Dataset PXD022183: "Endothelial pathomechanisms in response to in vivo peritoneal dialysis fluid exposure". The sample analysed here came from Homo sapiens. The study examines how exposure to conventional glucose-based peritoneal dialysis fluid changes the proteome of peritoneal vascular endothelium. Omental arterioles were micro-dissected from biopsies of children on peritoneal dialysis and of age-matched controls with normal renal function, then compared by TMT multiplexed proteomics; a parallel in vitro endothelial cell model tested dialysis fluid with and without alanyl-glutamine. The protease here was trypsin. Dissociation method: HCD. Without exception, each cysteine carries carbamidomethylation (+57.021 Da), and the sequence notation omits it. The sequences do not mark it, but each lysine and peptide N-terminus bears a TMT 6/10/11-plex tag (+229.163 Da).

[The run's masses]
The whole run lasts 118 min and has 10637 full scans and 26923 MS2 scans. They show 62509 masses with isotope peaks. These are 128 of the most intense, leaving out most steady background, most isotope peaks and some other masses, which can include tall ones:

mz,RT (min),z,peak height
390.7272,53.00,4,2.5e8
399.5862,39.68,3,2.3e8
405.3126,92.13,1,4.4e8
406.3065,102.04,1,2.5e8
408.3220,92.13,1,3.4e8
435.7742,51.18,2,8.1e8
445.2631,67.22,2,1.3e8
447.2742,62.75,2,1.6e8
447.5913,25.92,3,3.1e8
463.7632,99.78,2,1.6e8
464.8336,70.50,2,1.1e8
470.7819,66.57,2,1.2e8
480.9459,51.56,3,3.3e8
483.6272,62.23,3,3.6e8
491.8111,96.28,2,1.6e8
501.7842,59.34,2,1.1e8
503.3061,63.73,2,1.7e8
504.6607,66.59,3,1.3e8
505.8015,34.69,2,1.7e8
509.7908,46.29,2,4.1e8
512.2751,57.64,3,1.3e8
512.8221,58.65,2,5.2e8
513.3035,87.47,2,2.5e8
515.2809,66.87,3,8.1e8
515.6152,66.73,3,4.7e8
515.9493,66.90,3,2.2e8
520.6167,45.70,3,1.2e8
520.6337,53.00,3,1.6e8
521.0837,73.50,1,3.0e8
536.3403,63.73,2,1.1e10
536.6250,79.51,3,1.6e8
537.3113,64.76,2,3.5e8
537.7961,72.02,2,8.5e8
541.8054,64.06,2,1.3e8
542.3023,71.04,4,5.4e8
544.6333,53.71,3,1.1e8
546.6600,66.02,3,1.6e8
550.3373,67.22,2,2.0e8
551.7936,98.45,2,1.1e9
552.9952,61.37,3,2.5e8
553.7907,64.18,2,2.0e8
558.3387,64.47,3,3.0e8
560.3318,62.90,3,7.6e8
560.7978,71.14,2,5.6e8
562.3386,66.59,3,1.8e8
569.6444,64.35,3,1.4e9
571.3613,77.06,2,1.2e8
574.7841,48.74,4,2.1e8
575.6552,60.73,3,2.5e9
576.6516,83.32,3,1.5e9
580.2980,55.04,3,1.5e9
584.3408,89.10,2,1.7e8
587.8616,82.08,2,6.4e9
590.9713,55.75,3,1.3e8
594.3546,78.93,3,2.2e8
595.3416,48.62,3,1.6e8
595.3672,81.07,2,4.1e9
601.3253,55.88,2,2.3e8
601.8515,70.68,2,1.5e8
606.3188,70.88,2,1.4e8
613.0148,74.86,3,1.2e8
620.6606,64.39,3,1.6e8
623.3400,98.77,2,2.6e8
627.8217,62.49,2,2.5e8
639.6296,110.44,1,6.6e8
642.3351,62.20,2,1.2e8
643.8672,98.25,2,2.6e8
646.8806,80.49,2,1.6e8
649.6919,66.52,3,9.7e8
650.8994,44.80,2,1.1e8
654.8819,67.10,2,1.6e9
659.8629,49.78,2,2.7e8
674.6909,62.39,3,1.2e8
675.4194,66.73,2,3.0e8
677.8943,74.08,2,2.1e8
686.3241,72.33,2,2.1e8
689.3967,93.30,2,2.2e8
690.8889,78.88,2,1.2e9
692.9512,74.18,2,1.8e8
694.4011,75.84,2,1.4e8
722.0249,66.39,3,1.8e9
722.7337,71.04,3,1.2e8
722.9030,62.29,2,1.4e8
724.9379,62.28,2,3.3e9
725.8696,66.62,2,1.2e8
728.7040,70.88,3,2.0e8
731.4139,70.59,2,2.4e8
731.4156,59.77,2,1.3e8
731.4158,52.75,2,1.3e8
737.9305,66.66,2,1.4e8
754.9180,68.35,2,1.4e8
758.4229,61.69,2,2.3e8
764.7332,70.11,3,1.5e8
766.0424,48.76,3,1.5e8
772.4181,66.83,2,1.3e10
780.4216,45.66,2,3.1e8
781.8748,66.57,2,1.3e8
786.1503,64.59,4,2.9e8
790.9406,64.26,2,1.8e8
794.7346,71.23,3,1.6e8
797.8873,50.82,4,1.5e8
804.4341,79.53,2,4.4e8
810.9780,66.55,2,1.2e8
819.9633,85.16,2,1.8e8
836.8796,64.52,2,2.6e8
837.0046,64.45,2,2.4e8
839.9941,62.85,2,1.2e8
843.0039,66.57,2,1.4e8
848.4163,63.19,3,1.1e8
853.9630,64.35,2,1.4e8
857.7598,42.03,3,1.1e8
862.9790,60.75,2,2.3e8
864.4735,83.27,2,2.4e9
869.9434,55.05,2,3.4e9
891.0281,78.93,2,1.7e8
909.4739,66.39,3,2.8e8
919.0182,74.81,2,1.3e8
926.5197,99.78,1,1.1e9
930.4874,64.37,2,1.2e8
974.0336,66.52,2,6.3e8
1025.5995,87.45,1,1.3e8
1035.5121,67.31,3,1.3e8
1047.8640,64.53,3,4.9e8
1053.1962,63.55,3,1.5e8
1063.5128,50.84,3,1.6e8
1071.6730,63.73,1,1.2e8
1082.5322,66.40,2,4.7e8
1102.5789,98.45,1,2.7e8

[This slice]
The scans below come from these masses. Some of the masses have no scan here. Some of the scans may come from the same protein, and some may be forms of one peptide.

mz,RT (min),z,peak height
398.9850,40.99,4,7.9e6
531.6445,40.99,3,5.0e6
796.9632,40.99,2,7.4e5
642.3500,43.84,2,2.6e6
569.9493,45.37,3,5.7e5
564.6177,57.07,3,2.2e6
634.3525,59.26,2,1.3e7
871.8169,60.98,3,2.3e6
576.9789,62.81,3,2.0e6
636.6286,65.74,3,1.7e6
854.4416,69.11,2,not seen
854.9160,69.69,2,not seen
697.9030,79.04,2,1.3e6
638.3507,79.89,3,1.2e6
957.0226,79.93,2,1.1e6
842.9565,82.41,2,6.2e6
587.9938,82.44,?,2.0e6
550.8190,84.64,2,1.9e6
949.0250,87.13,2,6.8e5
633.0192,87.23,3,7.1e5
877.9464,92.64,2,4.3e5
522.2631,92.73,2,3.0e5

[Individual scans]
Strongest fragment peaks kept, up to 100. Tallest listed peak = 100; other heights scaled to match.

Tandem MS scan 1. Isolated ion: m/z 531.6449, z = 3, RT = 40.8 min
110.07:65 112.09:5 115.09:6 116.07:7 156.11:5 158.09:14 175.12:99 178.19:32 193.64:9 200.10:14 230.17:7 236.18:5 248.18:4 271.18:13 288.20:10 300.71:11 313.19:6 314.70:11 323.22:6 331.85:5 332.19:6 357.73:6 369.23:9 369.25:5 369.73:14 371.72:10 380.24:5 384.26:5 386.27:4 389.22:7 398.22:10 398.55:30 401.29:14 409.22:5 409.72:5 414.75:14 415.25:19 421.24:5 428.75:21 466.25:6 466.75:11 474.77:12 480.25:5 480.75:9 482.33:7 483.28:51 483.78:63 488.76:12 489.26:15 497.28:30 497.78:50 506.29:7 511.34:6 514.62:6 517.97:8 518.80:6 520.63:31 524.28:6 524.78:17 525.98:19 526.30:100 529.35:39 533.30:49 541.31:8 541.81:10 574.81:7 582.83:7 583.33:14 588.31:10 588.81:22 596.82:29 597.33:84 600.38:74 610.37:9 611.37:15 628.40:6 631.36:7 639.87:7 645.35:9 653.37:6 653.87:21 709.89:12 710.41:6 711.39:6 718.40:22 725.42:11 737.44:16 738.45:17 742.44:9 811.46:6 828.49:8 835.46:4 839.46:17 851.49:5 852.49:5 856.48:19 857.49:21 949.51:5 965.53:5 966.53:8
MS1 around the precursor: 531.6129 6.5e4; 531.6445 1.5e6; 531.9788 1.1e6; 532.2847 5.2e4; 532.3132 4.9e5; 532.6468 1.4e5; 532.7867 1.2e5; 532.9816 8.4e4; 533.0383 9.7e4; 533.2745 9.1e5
Proposed peptides: {"RLENNHAQLLR": "99%"}
Fragment assignments:
175.12  y1
600.38  y5
110.07  imm H
529.35  y4
497.28  b6²⁺
596.82  b8²⁺
428.75  b5²⁺
856.48  b5
839.46  b5-NH3
737.44  y6
611.37  b3-NH3
158.09  y1-NH3
401.29  y3
271.18  y2-NH3
488.76  b6-NH3²⁺
314.70  b3²⁺
725.42  b4-NH3
288.20  y2
588.31  b8-NH3²⁺
371.72  b4²⁺
369.23  y6²⁺
742.44  b4
193.64  b1²⁺
828.49  a5
482.33  b2-NH3
230.17  tag ion
524.28  b7-NH3²⁺
653.37  b9²⁺
313.19  AQL internal
511.34  y4-H2O
628.40  b3
852.49  y7 M+1
112.09  imm R-NH3
965.53  y8
851.49  y7
384.26  y3-NH3
386.27  b1

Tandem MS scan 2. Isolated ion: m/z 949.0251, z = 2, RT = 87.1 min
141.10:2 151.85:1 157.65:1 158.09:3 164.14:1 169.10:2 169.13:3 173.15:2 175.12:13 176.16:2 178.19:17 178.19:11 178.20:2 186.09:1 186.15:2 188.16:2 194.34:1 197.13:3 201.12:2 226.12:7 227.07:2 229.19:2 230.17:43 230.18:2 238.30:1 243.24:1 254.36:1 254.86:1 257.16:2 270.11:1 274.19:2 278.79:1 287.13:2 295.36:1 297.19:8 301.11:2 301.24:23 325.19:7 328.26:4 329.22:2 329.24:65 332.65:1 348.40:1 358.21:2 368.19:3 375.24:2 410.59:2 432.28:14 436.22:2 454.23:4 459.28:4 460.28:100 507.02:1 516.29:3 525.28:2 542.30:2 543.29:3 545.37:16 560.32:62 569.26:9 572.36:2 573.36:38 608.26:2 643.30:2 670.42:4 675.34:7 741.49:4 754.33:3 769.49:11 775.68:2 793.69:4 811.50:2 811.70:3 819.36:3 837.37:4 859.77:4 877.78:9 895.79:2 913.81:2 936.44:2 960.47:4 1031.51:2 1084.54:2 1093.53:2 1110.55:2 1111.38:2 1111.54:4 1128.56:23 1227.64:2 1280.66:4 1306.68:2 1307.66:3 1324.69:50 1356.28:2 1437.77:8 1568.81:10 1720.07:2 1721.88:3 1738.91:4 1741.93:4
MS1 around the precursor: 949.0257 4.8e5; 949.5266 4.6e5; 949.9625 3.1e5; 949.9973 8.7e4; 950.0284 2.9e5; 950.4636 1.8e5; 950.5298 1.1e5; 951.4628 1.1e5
Proposed peptides: {"VMIPVPAGVEDGQTVR": "99%"}
Fragment assignments:
460.28  b2
329.24  b1
560.32  y5
1324.69  y13
230.17  tag ion
573.36  b3
1128.56  y11
301.24  a1
545.37  a3
432.28  a2
175.12  y1
769.49  b5
1568.81  y15
569.26  PAGVED internal
1437.77  y14
675.34  y6
325.19  VPAG internal
226.12  PAG internal
1111.54  y11-NH3
960.47  y9
741.49  a5
454.23  PAGVE internal
670.42  b4
197.13  PV internal
1307.66  y13-NH3
169.13  PV-CO internal
543.29  y5-NH3
158.09  y1-NH3
287.13  GQT internal
1031.51  y10
1306.68  y13-H2O
201.12  TV internal
375.24  y3
169.10  PA internal
358.21  y3-NH3
141.10  PA-CO internal
301.11  DGQ internal
1227.64  y12
257.16  y2-NH3
1110.55  y11-H2O
274.19  y2
542.30  y5-H2O
186.09  GQ internal

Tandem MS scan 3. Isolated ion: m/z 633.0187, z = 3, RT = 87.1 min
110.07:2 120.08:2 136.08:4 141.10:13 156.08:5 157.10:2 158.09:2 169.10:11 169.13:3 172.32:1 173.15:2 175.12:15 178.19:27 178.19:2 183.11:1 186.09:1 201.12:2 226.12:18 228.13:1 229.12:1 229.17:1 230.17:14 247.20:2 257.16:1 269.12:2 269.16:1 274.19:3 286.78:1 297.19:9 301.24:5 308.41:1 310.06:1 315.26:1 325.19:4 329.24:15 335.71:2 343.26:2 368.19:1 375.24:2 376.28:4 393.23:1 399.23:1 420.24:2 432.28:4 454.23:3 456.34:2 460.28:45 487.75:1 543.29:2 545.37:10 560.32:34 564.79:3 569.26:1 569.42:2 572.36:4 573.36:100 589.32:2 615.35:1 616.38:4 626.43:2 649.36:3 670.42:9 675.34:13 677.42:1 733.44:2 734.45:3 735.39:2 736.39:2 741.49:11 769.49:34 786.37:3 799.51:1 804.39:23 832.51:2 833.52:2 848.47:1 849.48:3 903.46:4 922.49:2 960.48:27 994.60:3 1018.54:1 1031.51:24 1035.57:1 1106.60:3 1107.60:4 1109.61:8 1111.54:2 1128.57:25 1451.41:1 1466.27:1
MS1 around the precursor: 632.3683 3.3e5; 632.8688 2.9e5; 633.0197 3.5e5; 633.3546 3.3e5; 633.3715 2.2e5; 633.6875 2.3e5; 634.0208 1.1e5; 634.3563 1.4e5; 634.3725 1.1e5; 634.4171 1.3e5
Same neutral mass as scan 2, in a different charge state and at about the same time. Shared peaks include scan 2's y1, y2, y3, y5, y6, y9, y10 and y11.
Proposed peptides: {"VMIPVPAGVEDGQTVR": "99%"}
Fragment assignments:
573.36  b3
460.28  b2
560.32  y5
769.49  b5
960.48  y9
1128.57  y11
1031.51  y10
804.39  y7
226.12  PAG internal
175.12  y1
329.24  b1
230.17  tag ion
141.10  PA-CO internal
675.34  y6
169.10  PA internal
741.49  a5
545.37  a3
670.42  b4
301.24  a1
903.46  y8
432.28  a2
325.19  VPAG internal
564.79  y11²⁺
994.60  b8
274.19  y2
786.37  y7-H2O
454.23  PAGVE internal
158.09  y1-NH3
1111.54  y11-NH3
375.24  y3
201.12  TV internal
157.10  GV internal
543.29  y5-NH3
257.16  y2-NH3
569.26  PAGVED internal
229.12  VE internal
228.13  AGV internal
183.11  TV-H2O internal
186.09  GQ internal

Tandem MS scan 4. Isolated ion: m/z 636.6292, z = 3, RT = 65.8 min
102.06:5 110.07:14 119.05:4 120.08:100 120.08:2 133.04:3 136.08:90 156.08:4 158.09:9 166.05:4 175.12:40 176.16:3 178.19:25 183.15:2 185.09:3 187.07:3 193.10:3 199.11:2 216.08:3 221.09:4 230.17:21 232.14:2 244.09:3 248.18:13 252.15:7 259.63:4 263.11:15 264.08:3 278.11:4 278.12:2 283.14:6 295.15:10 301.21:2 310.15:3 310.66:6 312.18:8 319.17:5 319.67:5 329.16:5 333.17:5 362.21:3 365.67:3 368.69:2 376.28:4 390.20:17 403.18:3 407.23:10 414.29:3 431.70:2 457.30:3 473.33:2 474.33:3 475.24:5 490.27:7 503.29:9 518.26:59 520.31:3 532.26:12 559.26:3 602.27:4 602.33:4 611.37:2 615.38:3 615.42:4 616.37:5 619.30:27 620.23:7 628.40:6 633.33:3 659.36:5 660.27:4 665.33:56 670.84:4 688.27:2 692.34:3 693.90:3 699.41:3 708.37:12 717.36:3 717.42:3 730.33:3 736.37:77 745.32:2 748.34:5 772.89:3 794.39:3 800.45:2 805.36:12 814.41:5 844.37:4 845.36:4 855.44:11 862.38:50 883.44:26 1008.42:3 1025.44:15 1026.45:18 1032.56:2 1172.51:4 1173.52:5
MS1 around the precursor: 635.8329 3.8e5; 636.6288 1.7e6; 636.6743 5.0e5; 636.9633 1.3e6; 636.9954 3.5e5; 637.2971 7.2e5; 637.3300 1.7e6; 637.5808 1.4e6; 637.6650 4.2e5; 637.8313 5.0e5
Proposed peptides: {"CQFAFYGGESGYHR": "99%"}
Fragment assignments:
120.08  imm F
136.08  imm Y
736.37  b4
518.26  b2
665.33  b3
862.38  y8
175.12  y1
619.30  y5
883.44  b5
230.17  tag ion
1026.45  y9 M+1
390.20  b1
1025.44  y9
110.07  imm H
805.36  y7
708.37  a4
532.26  y4
855.44  a5
295.15  y2-NH3
158.09  y1-NH3
312.18  y2
490.27  a2
748.34  y6
1173.52  y10 M+1
102.06  imm E
475.24  y3
1172.51  y10
278.11  YGG internal
844.37  y8-H2O
845.36  y8-NH3
602.27  y5-NH3
221.09  YG internal
310.15  y5²⁺
362.21  a1
187.07  GE internal
1008.42  y9-NH3
403.18  y7²⁺
133.04  imm C(cam)
365.67  y6-H2O²⁺
193.10  YG-CO internal
244.09  GGE internal
730.33  y6-H2O
431.70  y8²⁺

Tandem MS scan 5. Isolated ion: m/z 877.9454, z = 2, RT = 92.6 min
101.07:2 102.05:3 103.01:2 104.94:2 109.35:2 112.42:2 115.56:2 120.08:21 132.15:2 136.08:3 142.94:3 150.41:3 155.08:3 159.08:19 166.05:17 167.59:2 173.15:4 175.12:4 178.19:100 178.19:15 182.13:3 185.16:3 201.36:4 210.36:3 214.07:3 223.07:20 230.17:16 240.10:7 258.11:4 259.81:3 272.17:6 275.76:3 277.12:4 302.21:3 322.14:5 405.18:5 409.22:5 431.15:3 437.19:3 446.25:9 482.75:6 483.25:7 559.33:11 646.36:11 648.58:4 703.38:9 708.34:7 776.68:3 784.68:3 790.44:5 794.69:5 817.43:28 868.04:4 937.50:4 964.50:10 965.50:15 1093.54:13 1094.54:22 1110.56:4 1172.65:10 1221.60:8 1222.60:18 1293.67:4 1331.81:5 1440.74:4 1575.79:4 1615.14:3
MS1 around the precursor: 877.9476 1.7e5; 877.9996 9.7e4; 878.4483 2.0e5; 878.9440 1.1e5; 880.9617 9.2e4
Proposed peptides: {"SELSGNFEQVIVGM(ox)": "99%"}
Fragment assignments:
817.43  b6
120.08  imm F
223.07  y2
159.08  y2-CH4SO
166.05  y1
230.17  tag ion
1093.54  b8
646.36  b4
559.33  b3
964.50  b7
703.38  b5
446.25  b2
1221.60  b9
322.14  y3
405.18  FEQ internal
102.05  imm E
101.07  imm Q

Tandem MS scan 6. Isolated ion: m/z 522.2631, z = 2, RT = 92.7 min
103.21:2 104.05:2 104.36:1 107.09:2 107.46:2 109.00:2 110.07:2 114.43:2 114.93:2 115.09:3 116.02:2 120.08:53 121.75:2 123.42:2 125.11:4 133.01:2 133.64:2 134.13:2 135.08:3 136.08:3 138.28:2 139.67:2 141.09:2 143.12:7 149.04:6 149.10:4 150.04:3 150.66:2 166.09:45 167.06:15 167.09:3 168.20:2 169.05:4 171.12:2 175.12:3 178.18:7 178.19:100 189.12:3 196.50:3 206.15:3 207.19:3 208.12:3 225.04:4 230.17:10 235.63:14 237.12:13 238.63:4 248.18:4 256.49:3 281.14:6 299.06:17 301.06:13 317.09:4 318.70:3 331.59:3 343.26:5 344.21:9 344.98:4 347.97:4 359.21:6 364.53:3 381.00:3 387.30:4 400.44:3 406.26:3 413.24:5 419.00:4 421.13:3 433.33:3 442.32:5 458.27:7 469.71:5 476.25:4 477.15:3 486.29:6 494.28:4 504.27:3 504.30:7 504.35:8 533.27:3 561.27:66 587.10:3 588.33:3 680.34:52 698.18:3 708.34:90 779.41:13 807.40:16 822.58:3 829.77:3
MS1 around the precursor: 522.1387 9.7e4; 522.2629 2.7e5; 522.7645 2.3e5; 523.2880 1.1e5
Proposed peptides: {"NCGFVAF": "85%"}
Fragment assignments:
708.34  b4
561.27  b3
120.08  imm F
680.34  a4
166.09  y1
807.40  b5
237.12  y2
779.41  a5
230.17  tag ion
344.21  b1
476.25  a2
533.27  a3

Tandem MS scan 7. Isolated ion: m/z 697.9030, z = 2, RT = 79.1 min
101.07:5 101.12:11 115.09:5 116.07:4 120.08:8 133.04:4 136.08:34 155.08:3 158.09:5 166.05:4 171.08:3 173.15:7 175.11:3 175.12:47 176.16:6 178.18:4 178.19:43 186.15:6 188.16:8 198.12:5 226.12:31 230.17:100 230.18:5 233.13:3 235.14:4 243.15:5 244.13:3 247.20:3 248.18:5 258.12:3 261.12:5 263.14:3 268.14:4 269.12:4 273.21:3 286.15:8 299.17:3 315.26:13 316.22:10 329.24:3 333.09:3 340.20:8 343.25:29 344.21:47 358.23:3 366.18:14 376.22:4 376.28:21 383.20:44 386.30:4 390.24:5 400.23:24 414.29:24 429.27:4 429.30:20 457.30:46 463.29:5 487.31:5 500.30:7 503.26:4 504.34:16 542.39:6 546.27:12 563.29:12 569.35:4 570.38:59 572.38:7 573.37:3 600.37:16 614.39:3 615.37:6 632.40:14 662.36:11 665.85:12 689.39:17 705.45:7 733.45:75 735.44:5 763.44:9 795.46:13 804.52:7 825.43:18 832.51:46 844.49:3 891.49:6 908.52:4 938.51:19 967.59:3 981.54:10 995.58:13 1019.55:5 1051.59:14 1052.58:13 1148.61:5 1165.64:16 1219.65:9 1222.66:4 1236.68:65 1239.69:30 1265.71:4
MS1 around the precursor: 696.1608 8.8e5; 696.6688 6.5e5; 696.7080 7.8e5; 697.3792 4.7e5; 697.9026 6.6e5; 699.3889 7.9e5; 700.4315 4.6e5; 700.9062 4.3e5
Proposed peptides: {"NLLYVYPQR": "99%"}
Fragment assignments:
230.17  tag ion
733.45  b4
570.38  b3
344.21  b1
175.12  y1
457.30  b2
832.51  b5
383.20  y3-NH3
136.08  imm Y
226.12  PQ internal
400.23  y3
429.30  a2
938.51  y7
825.43  y6
689.39  precursor-NH3²⁺
1051.59  y8
995.58  b6
546.27  y4-NH3
563.29  y4
662.36  y5
316.22  a1
286.15  y2-NH3
705.45  a4
804.52  a5
542.39  a3
158.09  y1-NH3
261.12  YP internal
198.12  PQ-CO internal
390.24  LLY internal
101.07  imm Q
235.14  YV-CO internal
376.22  LYV internal
967.59  a6
233.13  YP-CO internal
263.14  YV internal

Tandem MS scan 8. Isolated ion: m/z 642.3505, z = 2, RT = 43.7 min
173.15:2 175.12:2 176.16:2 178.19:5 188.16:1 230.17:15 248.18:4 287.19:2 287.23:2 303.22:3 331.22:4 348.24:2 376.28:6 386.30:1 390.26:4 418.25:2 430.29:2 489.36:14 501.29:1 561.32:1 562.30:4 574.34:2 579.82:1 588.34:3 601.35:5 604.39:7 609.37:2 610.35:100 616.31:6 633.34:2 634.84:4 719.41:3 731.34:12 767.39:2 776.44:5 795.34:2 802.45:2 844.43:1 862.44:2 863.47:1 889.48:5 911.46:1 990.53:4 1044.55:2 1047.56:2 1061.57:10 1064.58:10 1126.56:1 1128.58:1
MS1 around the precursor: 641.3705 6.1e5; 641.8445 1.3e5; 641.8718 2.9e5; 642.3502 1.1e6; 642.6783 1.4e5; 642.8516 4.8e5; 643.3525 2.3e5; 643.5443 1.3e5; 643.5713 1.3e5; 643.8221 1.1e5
Proposed peptides: {"TSM(ox)DDLK": "99%"}
Fragment assignments:
610.35  precursor-CH4SO²⁺
230.17  tag ion
489.36  y2
731.34  b5-CH4SO
604.39  y3
616.31  b4-CH4SO
376.28  y1
889.48  y6-CH4SO
390.26  a2
331.22  b1
719.41  y4
303.22  a1
633.34  precursor-H2O²⁺
795.34  b5
418.25  b2
802.45  y5-CH4SO
844.43  b6-CH4SO
501.29  b3-CH4SO

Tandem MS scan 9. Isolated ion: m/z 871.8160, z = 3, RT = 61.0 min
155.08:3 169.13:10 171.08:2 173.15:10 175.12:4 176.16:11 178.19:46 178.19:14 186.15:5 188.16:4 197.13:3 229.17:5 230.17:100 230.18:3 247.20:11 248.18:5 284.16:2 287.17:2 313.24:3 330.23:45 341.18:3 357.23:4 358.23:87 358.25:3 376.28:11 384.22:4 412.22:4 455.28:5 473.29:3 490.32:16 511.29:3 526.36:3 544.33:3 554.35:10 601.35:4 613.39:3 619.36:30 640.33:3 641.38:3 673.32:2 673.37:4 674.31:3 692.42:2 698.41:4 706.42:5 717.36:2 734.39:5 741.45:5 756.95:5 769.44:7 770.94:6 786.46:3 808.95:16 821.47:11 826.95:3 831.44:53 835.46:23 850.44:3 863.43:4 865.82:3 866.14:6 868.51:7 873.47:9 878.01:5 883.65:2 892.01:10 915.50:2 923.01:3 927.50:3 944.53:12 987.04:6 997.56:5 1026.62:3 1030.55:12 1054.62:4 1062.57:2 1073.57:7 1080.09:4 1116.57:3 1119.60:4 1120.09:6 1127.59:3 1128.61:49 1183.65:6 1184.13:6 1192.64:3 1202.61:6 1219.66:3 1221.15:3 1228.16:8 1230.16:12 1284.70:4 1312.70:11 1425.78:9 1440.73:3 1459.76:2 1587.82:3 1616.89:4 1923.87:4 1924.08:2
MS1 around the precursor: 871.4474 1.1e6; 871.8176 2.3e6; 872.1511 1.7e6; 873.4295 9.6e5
Proposed peptides: {"QPVSGAVEGKEELPDENK": "99%"}
Fragment assignments:
230.17  tag ion
358.23  b1
831.44  y5
1128.61  y17²⁺
330.23  a1
619.36  y3
835.46  b12²⁺
808.95  y10²⁺
490.32  y2
944.53  y6
1030.55  y15²⁺
376.28  y1
169.13  PV-CO internal
892.01  b13²⁺
554.35  b3
873.47  y11²⁺
868.51  b7
1073.57  y7
769.44  b6
770.94  b11²⁺
1202.61  y8
987.04  y14²⁺
866.14  precursor-NH3³⁺
1120.09  y17-NH3²⁺
997.56  b8
455.28  b2
706.42  b10²⁺
741.45  a6
734.39  y4
412.22  PVSGA internal
1616.89  y10
698.41  b5
1080.09  y16²⁺
673.37  EGKE internal
601.35  y3-H2O
865.82  precursor-H2O³⁺
641.38  b4
923.01  y12²⁺
473.29  y2-NH3
511.29  PVSGAV internal
341.18  PVSG internal
826.95  b12-NH3²⁺
613.39  a4
526.36  a3
197.13  PV internal
544.33  EGK internal
927.50  y6-NH3
717.36  y4-NH3
284.16  PVS internal
1062.57  b16²⁺

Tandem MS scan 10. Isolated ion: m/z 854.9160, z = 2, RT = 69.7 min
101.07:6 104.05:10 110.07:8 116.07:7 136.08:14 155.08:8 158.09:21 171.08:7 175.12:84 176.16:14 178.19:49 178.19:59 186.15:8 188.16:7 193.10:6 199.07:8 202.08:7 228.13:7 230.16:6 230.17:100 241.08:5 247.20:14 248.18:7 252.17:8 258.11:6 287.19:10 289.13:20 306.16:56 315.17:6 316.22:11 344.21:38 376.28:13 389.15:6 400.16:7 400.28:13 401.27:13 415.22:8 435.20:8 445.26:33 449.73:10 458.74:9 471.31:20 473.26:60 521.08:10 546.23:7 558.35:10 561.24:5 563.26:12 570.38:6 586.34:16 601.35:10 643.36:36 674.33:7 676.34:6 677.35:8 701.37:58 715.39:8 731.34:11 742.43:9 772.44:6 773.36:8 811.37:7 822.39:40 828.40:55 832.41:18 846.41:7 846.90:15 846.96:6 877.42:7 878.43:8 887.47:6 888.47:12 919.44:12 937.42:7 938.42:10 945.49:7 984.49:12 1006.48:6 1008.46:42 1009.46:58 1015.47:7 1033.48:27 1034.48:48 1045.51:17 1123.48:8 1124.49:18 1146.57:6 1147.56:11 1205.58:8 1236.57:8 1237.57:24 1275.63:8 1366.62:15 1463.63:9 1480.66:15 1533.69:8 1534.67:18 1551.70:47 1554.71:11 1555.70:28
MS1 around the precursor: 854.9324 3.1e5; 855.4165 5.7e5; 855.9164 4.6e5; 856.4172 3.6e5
Proposed peptides: {"NEIDMSNIQEMR": "99%"}
Fragment assignments:
230.17  tag ion
175.12  y1
473.26  b2
701.37  b4
306.16  y2
1008.46  y8
344.21  b1
445.26  a2
1033.48  b7
158.09  y1-NH3
289.13  y2-NH3
832.41  b5
586.34  b3
919.44  b6
563.26  y4
316.22  a1
104.05  imm M
558.35  a3
435.20  y3
1123.48  y9
1236.57  y10
773.36  y6-NH3
546.23  y4-NH3
1015.47  b7-H2O
877.42  y7
1146.57  b8
676.34  y5
101.07  imm Q
315.17  SNI internal
389.15  QEM internal

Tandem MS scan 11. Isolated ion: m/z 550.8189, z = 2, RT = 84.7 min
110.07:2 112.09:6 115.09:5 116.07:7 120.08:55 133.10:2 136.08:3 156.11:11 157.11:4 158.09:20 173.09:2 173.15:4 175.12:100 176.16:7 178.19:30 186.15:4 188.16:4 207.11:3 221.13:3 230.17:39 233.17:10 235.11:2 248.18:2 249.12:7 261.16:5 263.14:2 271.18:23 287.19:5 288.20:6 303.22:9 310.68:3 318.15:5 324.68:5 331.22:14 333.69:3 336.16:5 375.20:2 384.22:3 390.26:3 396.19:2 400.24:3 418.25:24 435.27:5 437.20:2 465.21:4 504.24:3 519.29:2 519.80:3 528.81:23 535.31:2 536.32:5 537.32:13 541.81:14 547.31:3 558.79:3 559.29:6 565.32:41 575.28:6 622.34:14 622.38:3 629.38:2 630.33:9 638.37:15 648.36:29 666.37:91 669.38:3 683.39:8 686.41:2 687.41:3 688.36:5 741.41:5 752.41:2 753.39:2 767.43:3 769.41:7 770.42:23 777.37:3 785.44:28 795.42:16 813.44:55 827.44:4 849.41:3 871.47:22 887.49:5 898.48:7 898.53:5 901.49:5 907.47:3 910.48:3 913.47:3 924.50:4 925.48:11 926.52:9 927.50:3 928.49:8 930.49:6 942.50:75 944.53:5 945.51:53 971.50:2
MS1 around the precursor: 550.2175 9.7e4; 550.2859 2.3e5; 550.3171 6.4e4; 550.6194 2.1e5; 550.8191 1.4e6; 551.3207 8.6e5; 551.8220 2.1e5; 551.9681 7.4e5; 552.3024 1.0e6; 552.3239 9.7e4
Proposed peptides: {"TSFTFLR": "99%"}
Fragment assignments:
175.12  y1
666.37  b4
813.44  b5
120.08  imm F
565.32  b3
230.17  tag ion
648.36  b4-H2O
785.44  a5
418.25  b2
770.42  y6
271.18  y2-NH3
158.09  y1-NH3
795.42  b5-H2O
638.37  a4
331.22  b1
541.81  precursor-H2O²⁺
537.32  a3
233.17  FL-CO internal
303.22  a1
926.52  b6
683.39  y5
249.12  FT internal
288.20  y2
112.09  imm R-NH3
318.15  SFT-H2O internal
435.27  y3
336.16  SFT internal
261.16  FL internal
536.32  y4
898.53  a6
157.11  y1-H2O
400.24  b2-H2O
221.13  FT-CO internal
207.11  SF-CO internal
547.31  b3-H2O
333.69  y5-NH3²⁺
390.26  a2
235.11  SF internal
753.39  y6-NH3
519.29  y4-NH3
752.41  y6-H2O
396.19  FTF internal

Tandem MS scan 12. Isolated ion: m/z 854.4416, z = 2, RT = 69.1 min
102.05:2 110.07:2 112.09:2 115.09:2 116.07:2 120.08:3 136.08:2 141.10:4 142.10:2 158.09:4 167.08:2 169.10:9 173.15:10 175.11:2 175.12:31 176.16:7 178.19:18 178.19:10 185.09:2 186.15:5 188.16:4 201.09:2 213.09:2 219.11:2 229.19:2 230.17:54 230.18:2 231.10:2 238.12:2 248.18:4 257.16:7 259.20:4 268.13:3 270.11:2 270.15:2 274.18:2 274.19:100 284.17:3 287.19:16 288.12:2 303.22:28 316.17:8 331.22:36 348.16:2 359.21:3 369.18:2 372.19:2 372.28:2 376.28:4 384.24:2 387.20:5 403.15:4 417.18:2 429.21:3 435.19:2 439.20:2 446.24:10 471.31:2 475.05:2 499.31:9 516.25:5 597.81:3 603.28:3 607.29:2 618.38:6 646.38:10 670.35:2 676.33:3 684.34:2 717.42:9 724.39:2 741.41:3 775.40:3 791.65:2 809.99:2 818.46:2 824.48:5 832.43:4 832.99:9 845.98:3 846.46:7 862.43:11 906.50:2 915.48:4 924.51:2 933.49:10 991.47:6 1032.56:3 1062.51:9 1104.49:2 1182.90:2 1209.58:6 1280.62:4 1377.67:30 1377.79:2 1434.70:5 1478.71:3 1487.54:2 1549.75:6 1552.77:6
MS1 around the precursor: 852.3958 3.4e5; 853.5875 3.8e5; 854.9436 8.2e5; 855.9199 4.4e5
Proposed peptides: {"TPAFAESVTEGDVR": "99%"}
Fragment assignments:
274.19  y2
230.17  tag ion
331.22  b1
175.12  y1
1377.67  y13
303.22  a1
862.43  y8
646.38  b4
933.49  b7
446.24  y4
499.31  b3
169.10  PA internal
717.42  b5
1062.51  y10
316.17  PAF internal
257.16  y2-NH3
846.46  b6
991.47  y9
1209.58  y11
618.38  a4
387.20  PAFA internal
1434.70  b12
516.25  PAFAE internal
141.10  PA-CO internal
158.09  y1-NH3
915.48  b7-H2O
403.15  TEGD internal
1280.62  y12
603.28  PAFAES internal
676.33  y6
1032.56  b8
775.40  y7
120.08  imm F
429.21  y4-NH3
372.19  y3-NH3
471.31  a3
231.10  TE internal
288.12  AES internal
201.09  AE internal
112.09  imm R-NH3
348.16  FAE internal
213.09  TE-H2O internal
818.46  a6
219.11  AF internal
270.11  AES-H2O internal
102.05  imm E
435.19  FAES internal

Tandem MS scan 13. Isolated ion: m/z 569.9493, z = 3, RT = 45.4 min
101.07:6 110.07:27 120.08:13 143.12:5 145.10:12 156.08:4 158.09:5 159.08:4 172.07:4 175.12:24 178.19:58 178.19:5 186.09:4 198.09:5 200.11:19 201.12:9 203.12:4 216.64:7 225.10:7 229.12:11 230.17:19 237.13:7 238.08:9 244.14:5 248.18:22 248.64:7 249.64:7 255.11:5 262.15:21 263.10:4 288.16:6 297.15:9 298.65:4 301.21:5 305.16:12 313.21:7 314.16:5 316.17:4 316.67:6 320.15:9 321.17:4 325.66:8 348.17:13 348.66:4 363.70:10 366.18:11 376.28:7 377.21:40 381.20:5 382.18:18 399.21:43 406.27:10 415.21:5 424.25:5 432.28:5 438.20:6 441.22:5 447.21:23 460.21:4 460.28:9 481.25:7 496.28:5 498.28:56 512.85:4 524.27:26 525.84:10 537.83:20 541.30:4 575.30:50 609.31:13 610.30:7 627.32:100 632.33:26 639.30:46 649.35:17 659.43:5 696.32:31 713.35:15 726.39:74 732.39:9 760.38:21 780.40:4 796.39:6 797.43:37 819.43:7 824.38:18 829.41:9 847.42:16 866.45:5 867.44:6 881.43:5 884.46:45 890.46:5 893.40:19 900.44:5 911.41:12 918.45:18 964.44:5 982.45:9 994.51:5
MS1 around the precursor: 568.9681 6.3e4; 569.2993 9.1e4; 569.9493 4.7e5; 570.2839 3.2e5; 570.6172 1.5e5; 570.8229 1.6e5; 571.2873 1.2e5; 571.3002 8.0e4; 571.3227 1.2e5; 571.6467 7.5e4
Proposed peptides: {"M(ox)FDGQSAVEVHSR": "99%"}
Fragment assignments:
627.32  y5
726.39  y6
498.28  y4
575.30  b3-CH4SO
639.30  b3
884.46  y8
399.21  y3
377.21  b1
797.43  y7
696.32  b4
110.07  imm H
524.27  b2
632.33  b4-CH4SO
175.12  y1
262.15  y2
760.38  b5-CH4SO
230.17  tag ion
200.11  y3²⁺
893.40  b6-H2O
824.38  b5
918.45  b7-CH4SO
382.18  y3-NH3
847.42  b6-CH4SO
120.08  imm F
609.31  y5-H2O
911.41  b6
305.16  y5-H2O²⁺
366.18  EVH internal
229.12  VE internal
363.70  y6²⁺
201.12  VE-CO internal
460.28  b2-CH4SO
982.45  b7
249.64  y4²⁺
225.10  HS internal
237.13  VH internal
610.30  y5-NH3
481.25  y4-NH3
101.07  imm Q
867.44  y8-NH3
796.39  a5
964.44  b7-H2O
244.14  y2-H2O
381.20  y3-H2O
994.51  y9-H2O
314.16  y5²⁺
866.45  y8-H2O
496.28  a2
158.09  y1-NH3
780.40  y7-NH3
159.08  SA internal
186.09  GQ internal
263.10  FD internal

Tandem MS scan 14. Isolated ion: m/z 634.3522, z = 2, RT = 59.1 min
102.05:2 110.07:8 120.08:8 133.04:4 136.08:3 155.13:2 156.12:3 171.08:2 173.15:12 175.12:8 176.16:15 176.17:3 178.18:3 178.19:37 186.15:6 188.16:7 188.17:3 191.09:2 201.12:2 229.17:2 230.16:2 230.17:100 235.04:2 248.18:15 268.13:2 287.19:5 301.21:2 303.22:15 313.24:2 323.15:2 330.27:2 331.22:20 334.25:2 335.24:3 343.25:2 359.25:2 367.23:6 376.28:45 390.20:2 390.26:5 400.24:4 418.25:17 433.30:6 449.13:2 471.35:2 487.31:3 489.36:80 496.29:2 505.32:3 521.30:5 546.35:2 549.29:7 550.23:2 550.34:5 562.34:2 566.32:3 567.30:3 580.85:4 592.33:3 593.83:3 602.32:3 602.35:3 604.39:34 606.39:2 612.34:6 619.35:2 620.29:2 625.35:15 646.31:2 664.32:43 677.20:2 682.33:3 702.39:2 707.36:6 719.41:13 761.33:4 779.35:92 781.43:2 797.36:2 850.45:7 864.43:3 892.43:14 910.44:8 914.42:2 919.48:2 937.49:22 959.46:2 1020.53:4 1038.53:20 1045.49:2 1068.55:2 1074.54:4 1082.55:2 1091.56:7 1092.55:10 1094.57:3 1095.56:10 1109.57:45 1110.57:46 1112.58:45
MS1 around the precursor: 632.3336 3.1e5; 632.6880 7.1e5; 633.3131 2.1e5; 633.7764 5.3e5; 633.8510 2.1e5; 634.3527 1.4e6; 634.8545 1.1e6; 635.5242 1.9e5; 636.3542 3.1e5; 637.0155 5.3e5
Compared with scan 8, the neutral mass is about 16.00 Da lighter. Shared peaks include that scan's b1, b2, y1, y2, y3 and y4. Moved by the same mass: scan 8's b5 to 779.35.
Proposed peptides: {"TSMDDLK": "99%"}
Fragment assignments:
230.17  tag ion
779.35  b5
489.36  y2
376.28  y1
664.32  b4
604.39  y3
937.49  y6
331.22  b1
418.25  b2
303.22  a1
625.35  precursor-H2O²⁺
892.43  b6
719.41  y4
549.29  b3
850.45  y5
390.26  a2
521.30  a3
761.33  b5-H2O
400.24  b2-H2O
864.43  a6
919.48  y6-H2O
449.13  SMDD internal
471.35  y2-H2O
702.39  y4-NH3
646.31  b4-H2O
359.25  y1-NH3

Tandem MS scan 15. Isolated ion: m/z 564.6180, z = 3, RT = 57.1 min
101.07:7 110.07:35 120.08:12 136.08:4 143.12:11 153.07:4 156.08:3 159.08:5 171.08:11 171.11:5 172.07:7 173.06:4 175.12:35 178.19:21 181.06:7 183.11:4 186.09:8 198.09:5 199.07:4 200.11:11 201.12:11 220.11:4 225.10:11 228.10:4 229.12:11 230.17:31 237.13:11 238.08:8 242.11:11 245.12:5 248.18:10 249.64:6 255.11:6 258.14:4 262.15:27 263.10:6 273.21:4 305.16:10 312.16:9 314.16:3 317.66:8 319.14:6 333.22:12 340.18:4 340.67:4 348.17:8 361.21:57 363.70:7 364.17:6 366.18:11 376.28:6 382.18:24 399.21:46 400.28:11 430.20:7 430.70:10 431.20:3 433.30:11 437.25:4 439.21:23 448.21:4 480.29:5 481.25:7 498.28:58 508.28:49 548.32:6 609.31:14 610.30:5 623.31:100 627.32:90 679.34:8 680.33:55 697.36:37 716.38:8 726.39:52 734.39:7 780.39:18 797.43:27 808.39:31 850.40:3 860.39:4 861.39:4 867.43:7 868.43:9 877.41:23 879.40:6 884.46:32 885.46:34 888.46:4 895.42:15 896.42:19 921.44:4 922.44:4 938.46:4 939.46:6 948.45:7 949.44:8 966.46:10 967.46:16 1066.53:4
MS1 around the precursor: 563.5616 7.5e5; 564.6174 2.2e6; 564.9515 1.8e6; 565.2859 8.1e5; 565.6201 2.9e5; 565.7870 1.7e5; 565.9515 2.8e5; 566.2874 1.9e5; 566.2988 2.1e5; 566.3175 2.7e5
Relative to scan 13, this peptide measures about 15.99 Da lighter. The peaks in common include that scan's y4, y4²⁺, y5, y5²⁺, y6, y6²⁺, y7 and y8. Shifted by that mass: that scan's b1 to 361.21, b2 to 508.28, b3 to 623.31, b4 to 680.33, b5 to 808.39.
Proposed peptides: {"MFDGQSAVEVHSR": "99%"}
Fragment assignments:
623.31  b3
627.32  y5
498.28  y4
361.21  b1
680.33  b4
726.39  y6
508.28  b2
399.21  y3
110.07  imm H
175.12  y1
885.46  y8 M+1
884.46  y8
230.17  tag ion
808.39  b5
797.43  y7
262.15  y2
382.18  y3-NH3
877.41  b6-H2O
780.39  y7-NH3
895.42  b6
609.31  y5-H2O
120.08  imm F
333.22  a1
200.11  y3²⁺
229.12  VE internal
366.18  EVH internal
201.12  VE-CO internal
143.12  AV-CO internal
225.10  HS internal
237.13  VH internal
966.46  b7
305.16  y5-H2O²⁺
186.09  GQ internal
949.44  b7-NH3
348.17  EVH-H2O internal
101.07  imm Q
948.45  b7-H2O
363.70  y6²⁺
481.25  y4-NH3
867.43  y8-NH3
249.64  y4²⁺
263.10  FD internal
480.29  a2
610.30  y5-NH3
159.08  SA internal
245.12  y2-NH3
171.11  AV internal
938.46  a7
258.14  SAV internal
173.06  DG internal
314.16  y5²⁺

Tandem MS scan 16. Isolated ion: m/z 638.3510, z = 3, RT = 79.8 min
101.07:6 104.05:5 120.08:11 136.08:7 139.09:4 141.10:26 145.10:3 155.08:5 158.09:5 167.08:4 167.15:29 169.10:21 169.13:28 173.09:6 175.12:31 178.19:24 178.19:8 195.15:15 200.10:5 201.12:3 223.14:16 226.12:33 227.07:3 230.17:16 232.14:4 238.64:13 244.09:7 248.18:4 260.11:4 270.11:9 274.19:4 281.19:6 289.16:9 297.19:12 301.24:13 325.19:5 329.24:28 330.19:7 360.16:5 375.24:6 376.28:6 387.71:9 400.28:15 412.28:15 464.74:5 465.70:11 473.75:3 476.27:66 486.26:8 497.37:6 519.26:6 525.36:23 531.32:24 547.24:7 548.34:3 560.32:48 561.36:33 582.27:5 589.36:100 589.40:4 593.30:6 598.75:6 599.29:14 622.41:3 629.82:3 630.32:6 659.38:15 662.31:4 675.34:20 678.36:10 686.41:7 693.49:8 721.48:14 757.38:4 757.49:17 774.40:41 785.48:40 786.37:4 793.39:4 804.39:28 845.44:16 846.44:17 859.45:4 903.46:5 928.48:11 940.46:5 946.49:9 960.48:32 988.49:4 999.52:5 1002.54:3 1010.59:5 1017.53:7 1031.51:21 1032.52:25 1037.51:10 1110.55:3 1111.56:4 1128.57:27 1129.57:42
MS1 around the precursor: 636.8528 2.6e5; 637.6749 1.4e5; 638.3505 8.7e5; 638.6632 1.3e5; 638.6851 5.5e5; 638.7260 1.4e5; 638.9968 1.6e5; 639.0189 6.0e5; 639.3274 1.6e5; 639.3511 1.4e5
Compared with scan 2, this peptide measures about 16.00 Da heavier. The peaks in common include scan 2's y1, y2, y3, y5, y6, y9, y10 and y11. Shifted by that mass: scan 2's b2 to 476.27, b3 to 589.36, b4 to 686.41, b5 to 785.48.
Proposed peptides: {"VM(ox)IPVPAGVEDGQTVR": "99%"}
Fragment assignments:
589.36  b3
476.27  b2
560.32  y5
785.48  b5
226.12  PAG internal
561.36  a3
960.48  y9
175.12  y1
329.24  b1
804.39  y7
1128.57  y11
1032.52  y10 M+1
525.36  b3-CH4SO
1031.51  y10
675.34  y6
757.49  a5
230.17  tag ion
412.28  b2-CH4SO
721.48  b5-CH4SO
301.24  a1
486.26  y4-NH3
686.41  b4
375.24  y3
101.07  imm Q
903.46  y8
325.19  VPAG internal
158.09  y1-NH3
104.05  imm M
1010.59  b8
786.37  y7-H2O
274.19  y2
1111.56  y11-H2O M+1
622.41  b4-CH4SO
1110.55  y11-H2O

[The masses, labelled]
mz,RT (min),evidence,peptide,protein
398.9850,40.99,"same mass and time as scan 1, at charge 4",RLENNHAQLLR,CAVIN2
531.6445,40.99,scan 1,RLENNHAQLLR,CAVIN2
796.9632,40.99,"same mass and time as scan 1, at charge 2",RLENNHAQLLR,CAVIN2
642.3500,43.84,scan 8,TSM(ox)DDLK,LAMA4
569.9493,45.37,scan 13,M(ox)FDGQSAVEVHSR,LAMA4
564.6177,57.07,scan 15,MFDGQSAVEVHSR,LAMA4
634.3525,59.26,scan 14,TSMDDLK,LAMA4
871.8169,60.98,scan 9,QPVSGAVEGKEELPDENK,CAVIN2
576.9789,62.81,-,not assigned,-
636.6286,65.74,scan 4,CQFAFYGGESGYHR,SLC44A2
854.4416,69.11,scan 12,TPAFAESVTEGDVR,DLST
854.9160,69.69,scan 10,NEIDMSNIQEMR,DLST
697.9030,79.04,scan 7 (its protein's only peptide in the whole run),NLLYVYPQR,DOCK8 (rests on one peptide)
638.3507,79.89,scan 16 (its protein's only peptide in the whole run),VM(ox)IPVPAGVEDGQTVR,DNAJA3 (rests on one peptide)
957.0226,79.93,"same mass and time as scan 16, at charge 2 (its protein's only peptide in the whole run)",VM(ox)IPVPAGVEDGQTVR,DNAJA3 (rests on one peptide)
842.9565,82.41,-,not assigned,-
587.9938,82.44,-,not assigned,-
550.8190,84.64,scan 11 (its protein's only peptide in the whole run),TSFTFLR,PDK2 (rests on one peptide)
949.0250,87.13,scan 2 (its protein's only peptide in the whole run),VMIPVPAGVEDGQTVR,DNAJA3 (rests on one peptide)
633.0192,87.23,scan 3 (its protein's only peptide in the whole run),VMIPVPAGVEDGQTVR,DNAJA3 (rests on one peptide)
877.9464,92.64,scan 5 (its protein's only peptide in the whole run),SELSGNFEQVIVGM(ox),ANXA4 (rests on one peptide)
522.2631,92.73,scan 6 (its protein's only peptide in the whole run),NCGFVAF,U2SURP (rests on one peptide)

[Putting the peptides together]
- Scans 1 and 9: 2 peptides of Caveolae-associated protein 2 (CAVIN2, O95810). These scans cover residues 141-151 and 174-191 of its 425 residues.
- Scans 8, 13, 14 and 15: 2 peptides of Laminin subunit alpha-4 (LAMA4, Q16363). These scans cover residues 837-856 of its 1823 residues.
- Scans 10 and 12: 2 peptides of Dihydrolipoyllysine-residue succinyltransferase component of 2-oxoglutarate dehydrogenase complex, mitochondrial (DLST, P36957). These scans cover residues 75-88 and 252-263 of its 453 residues.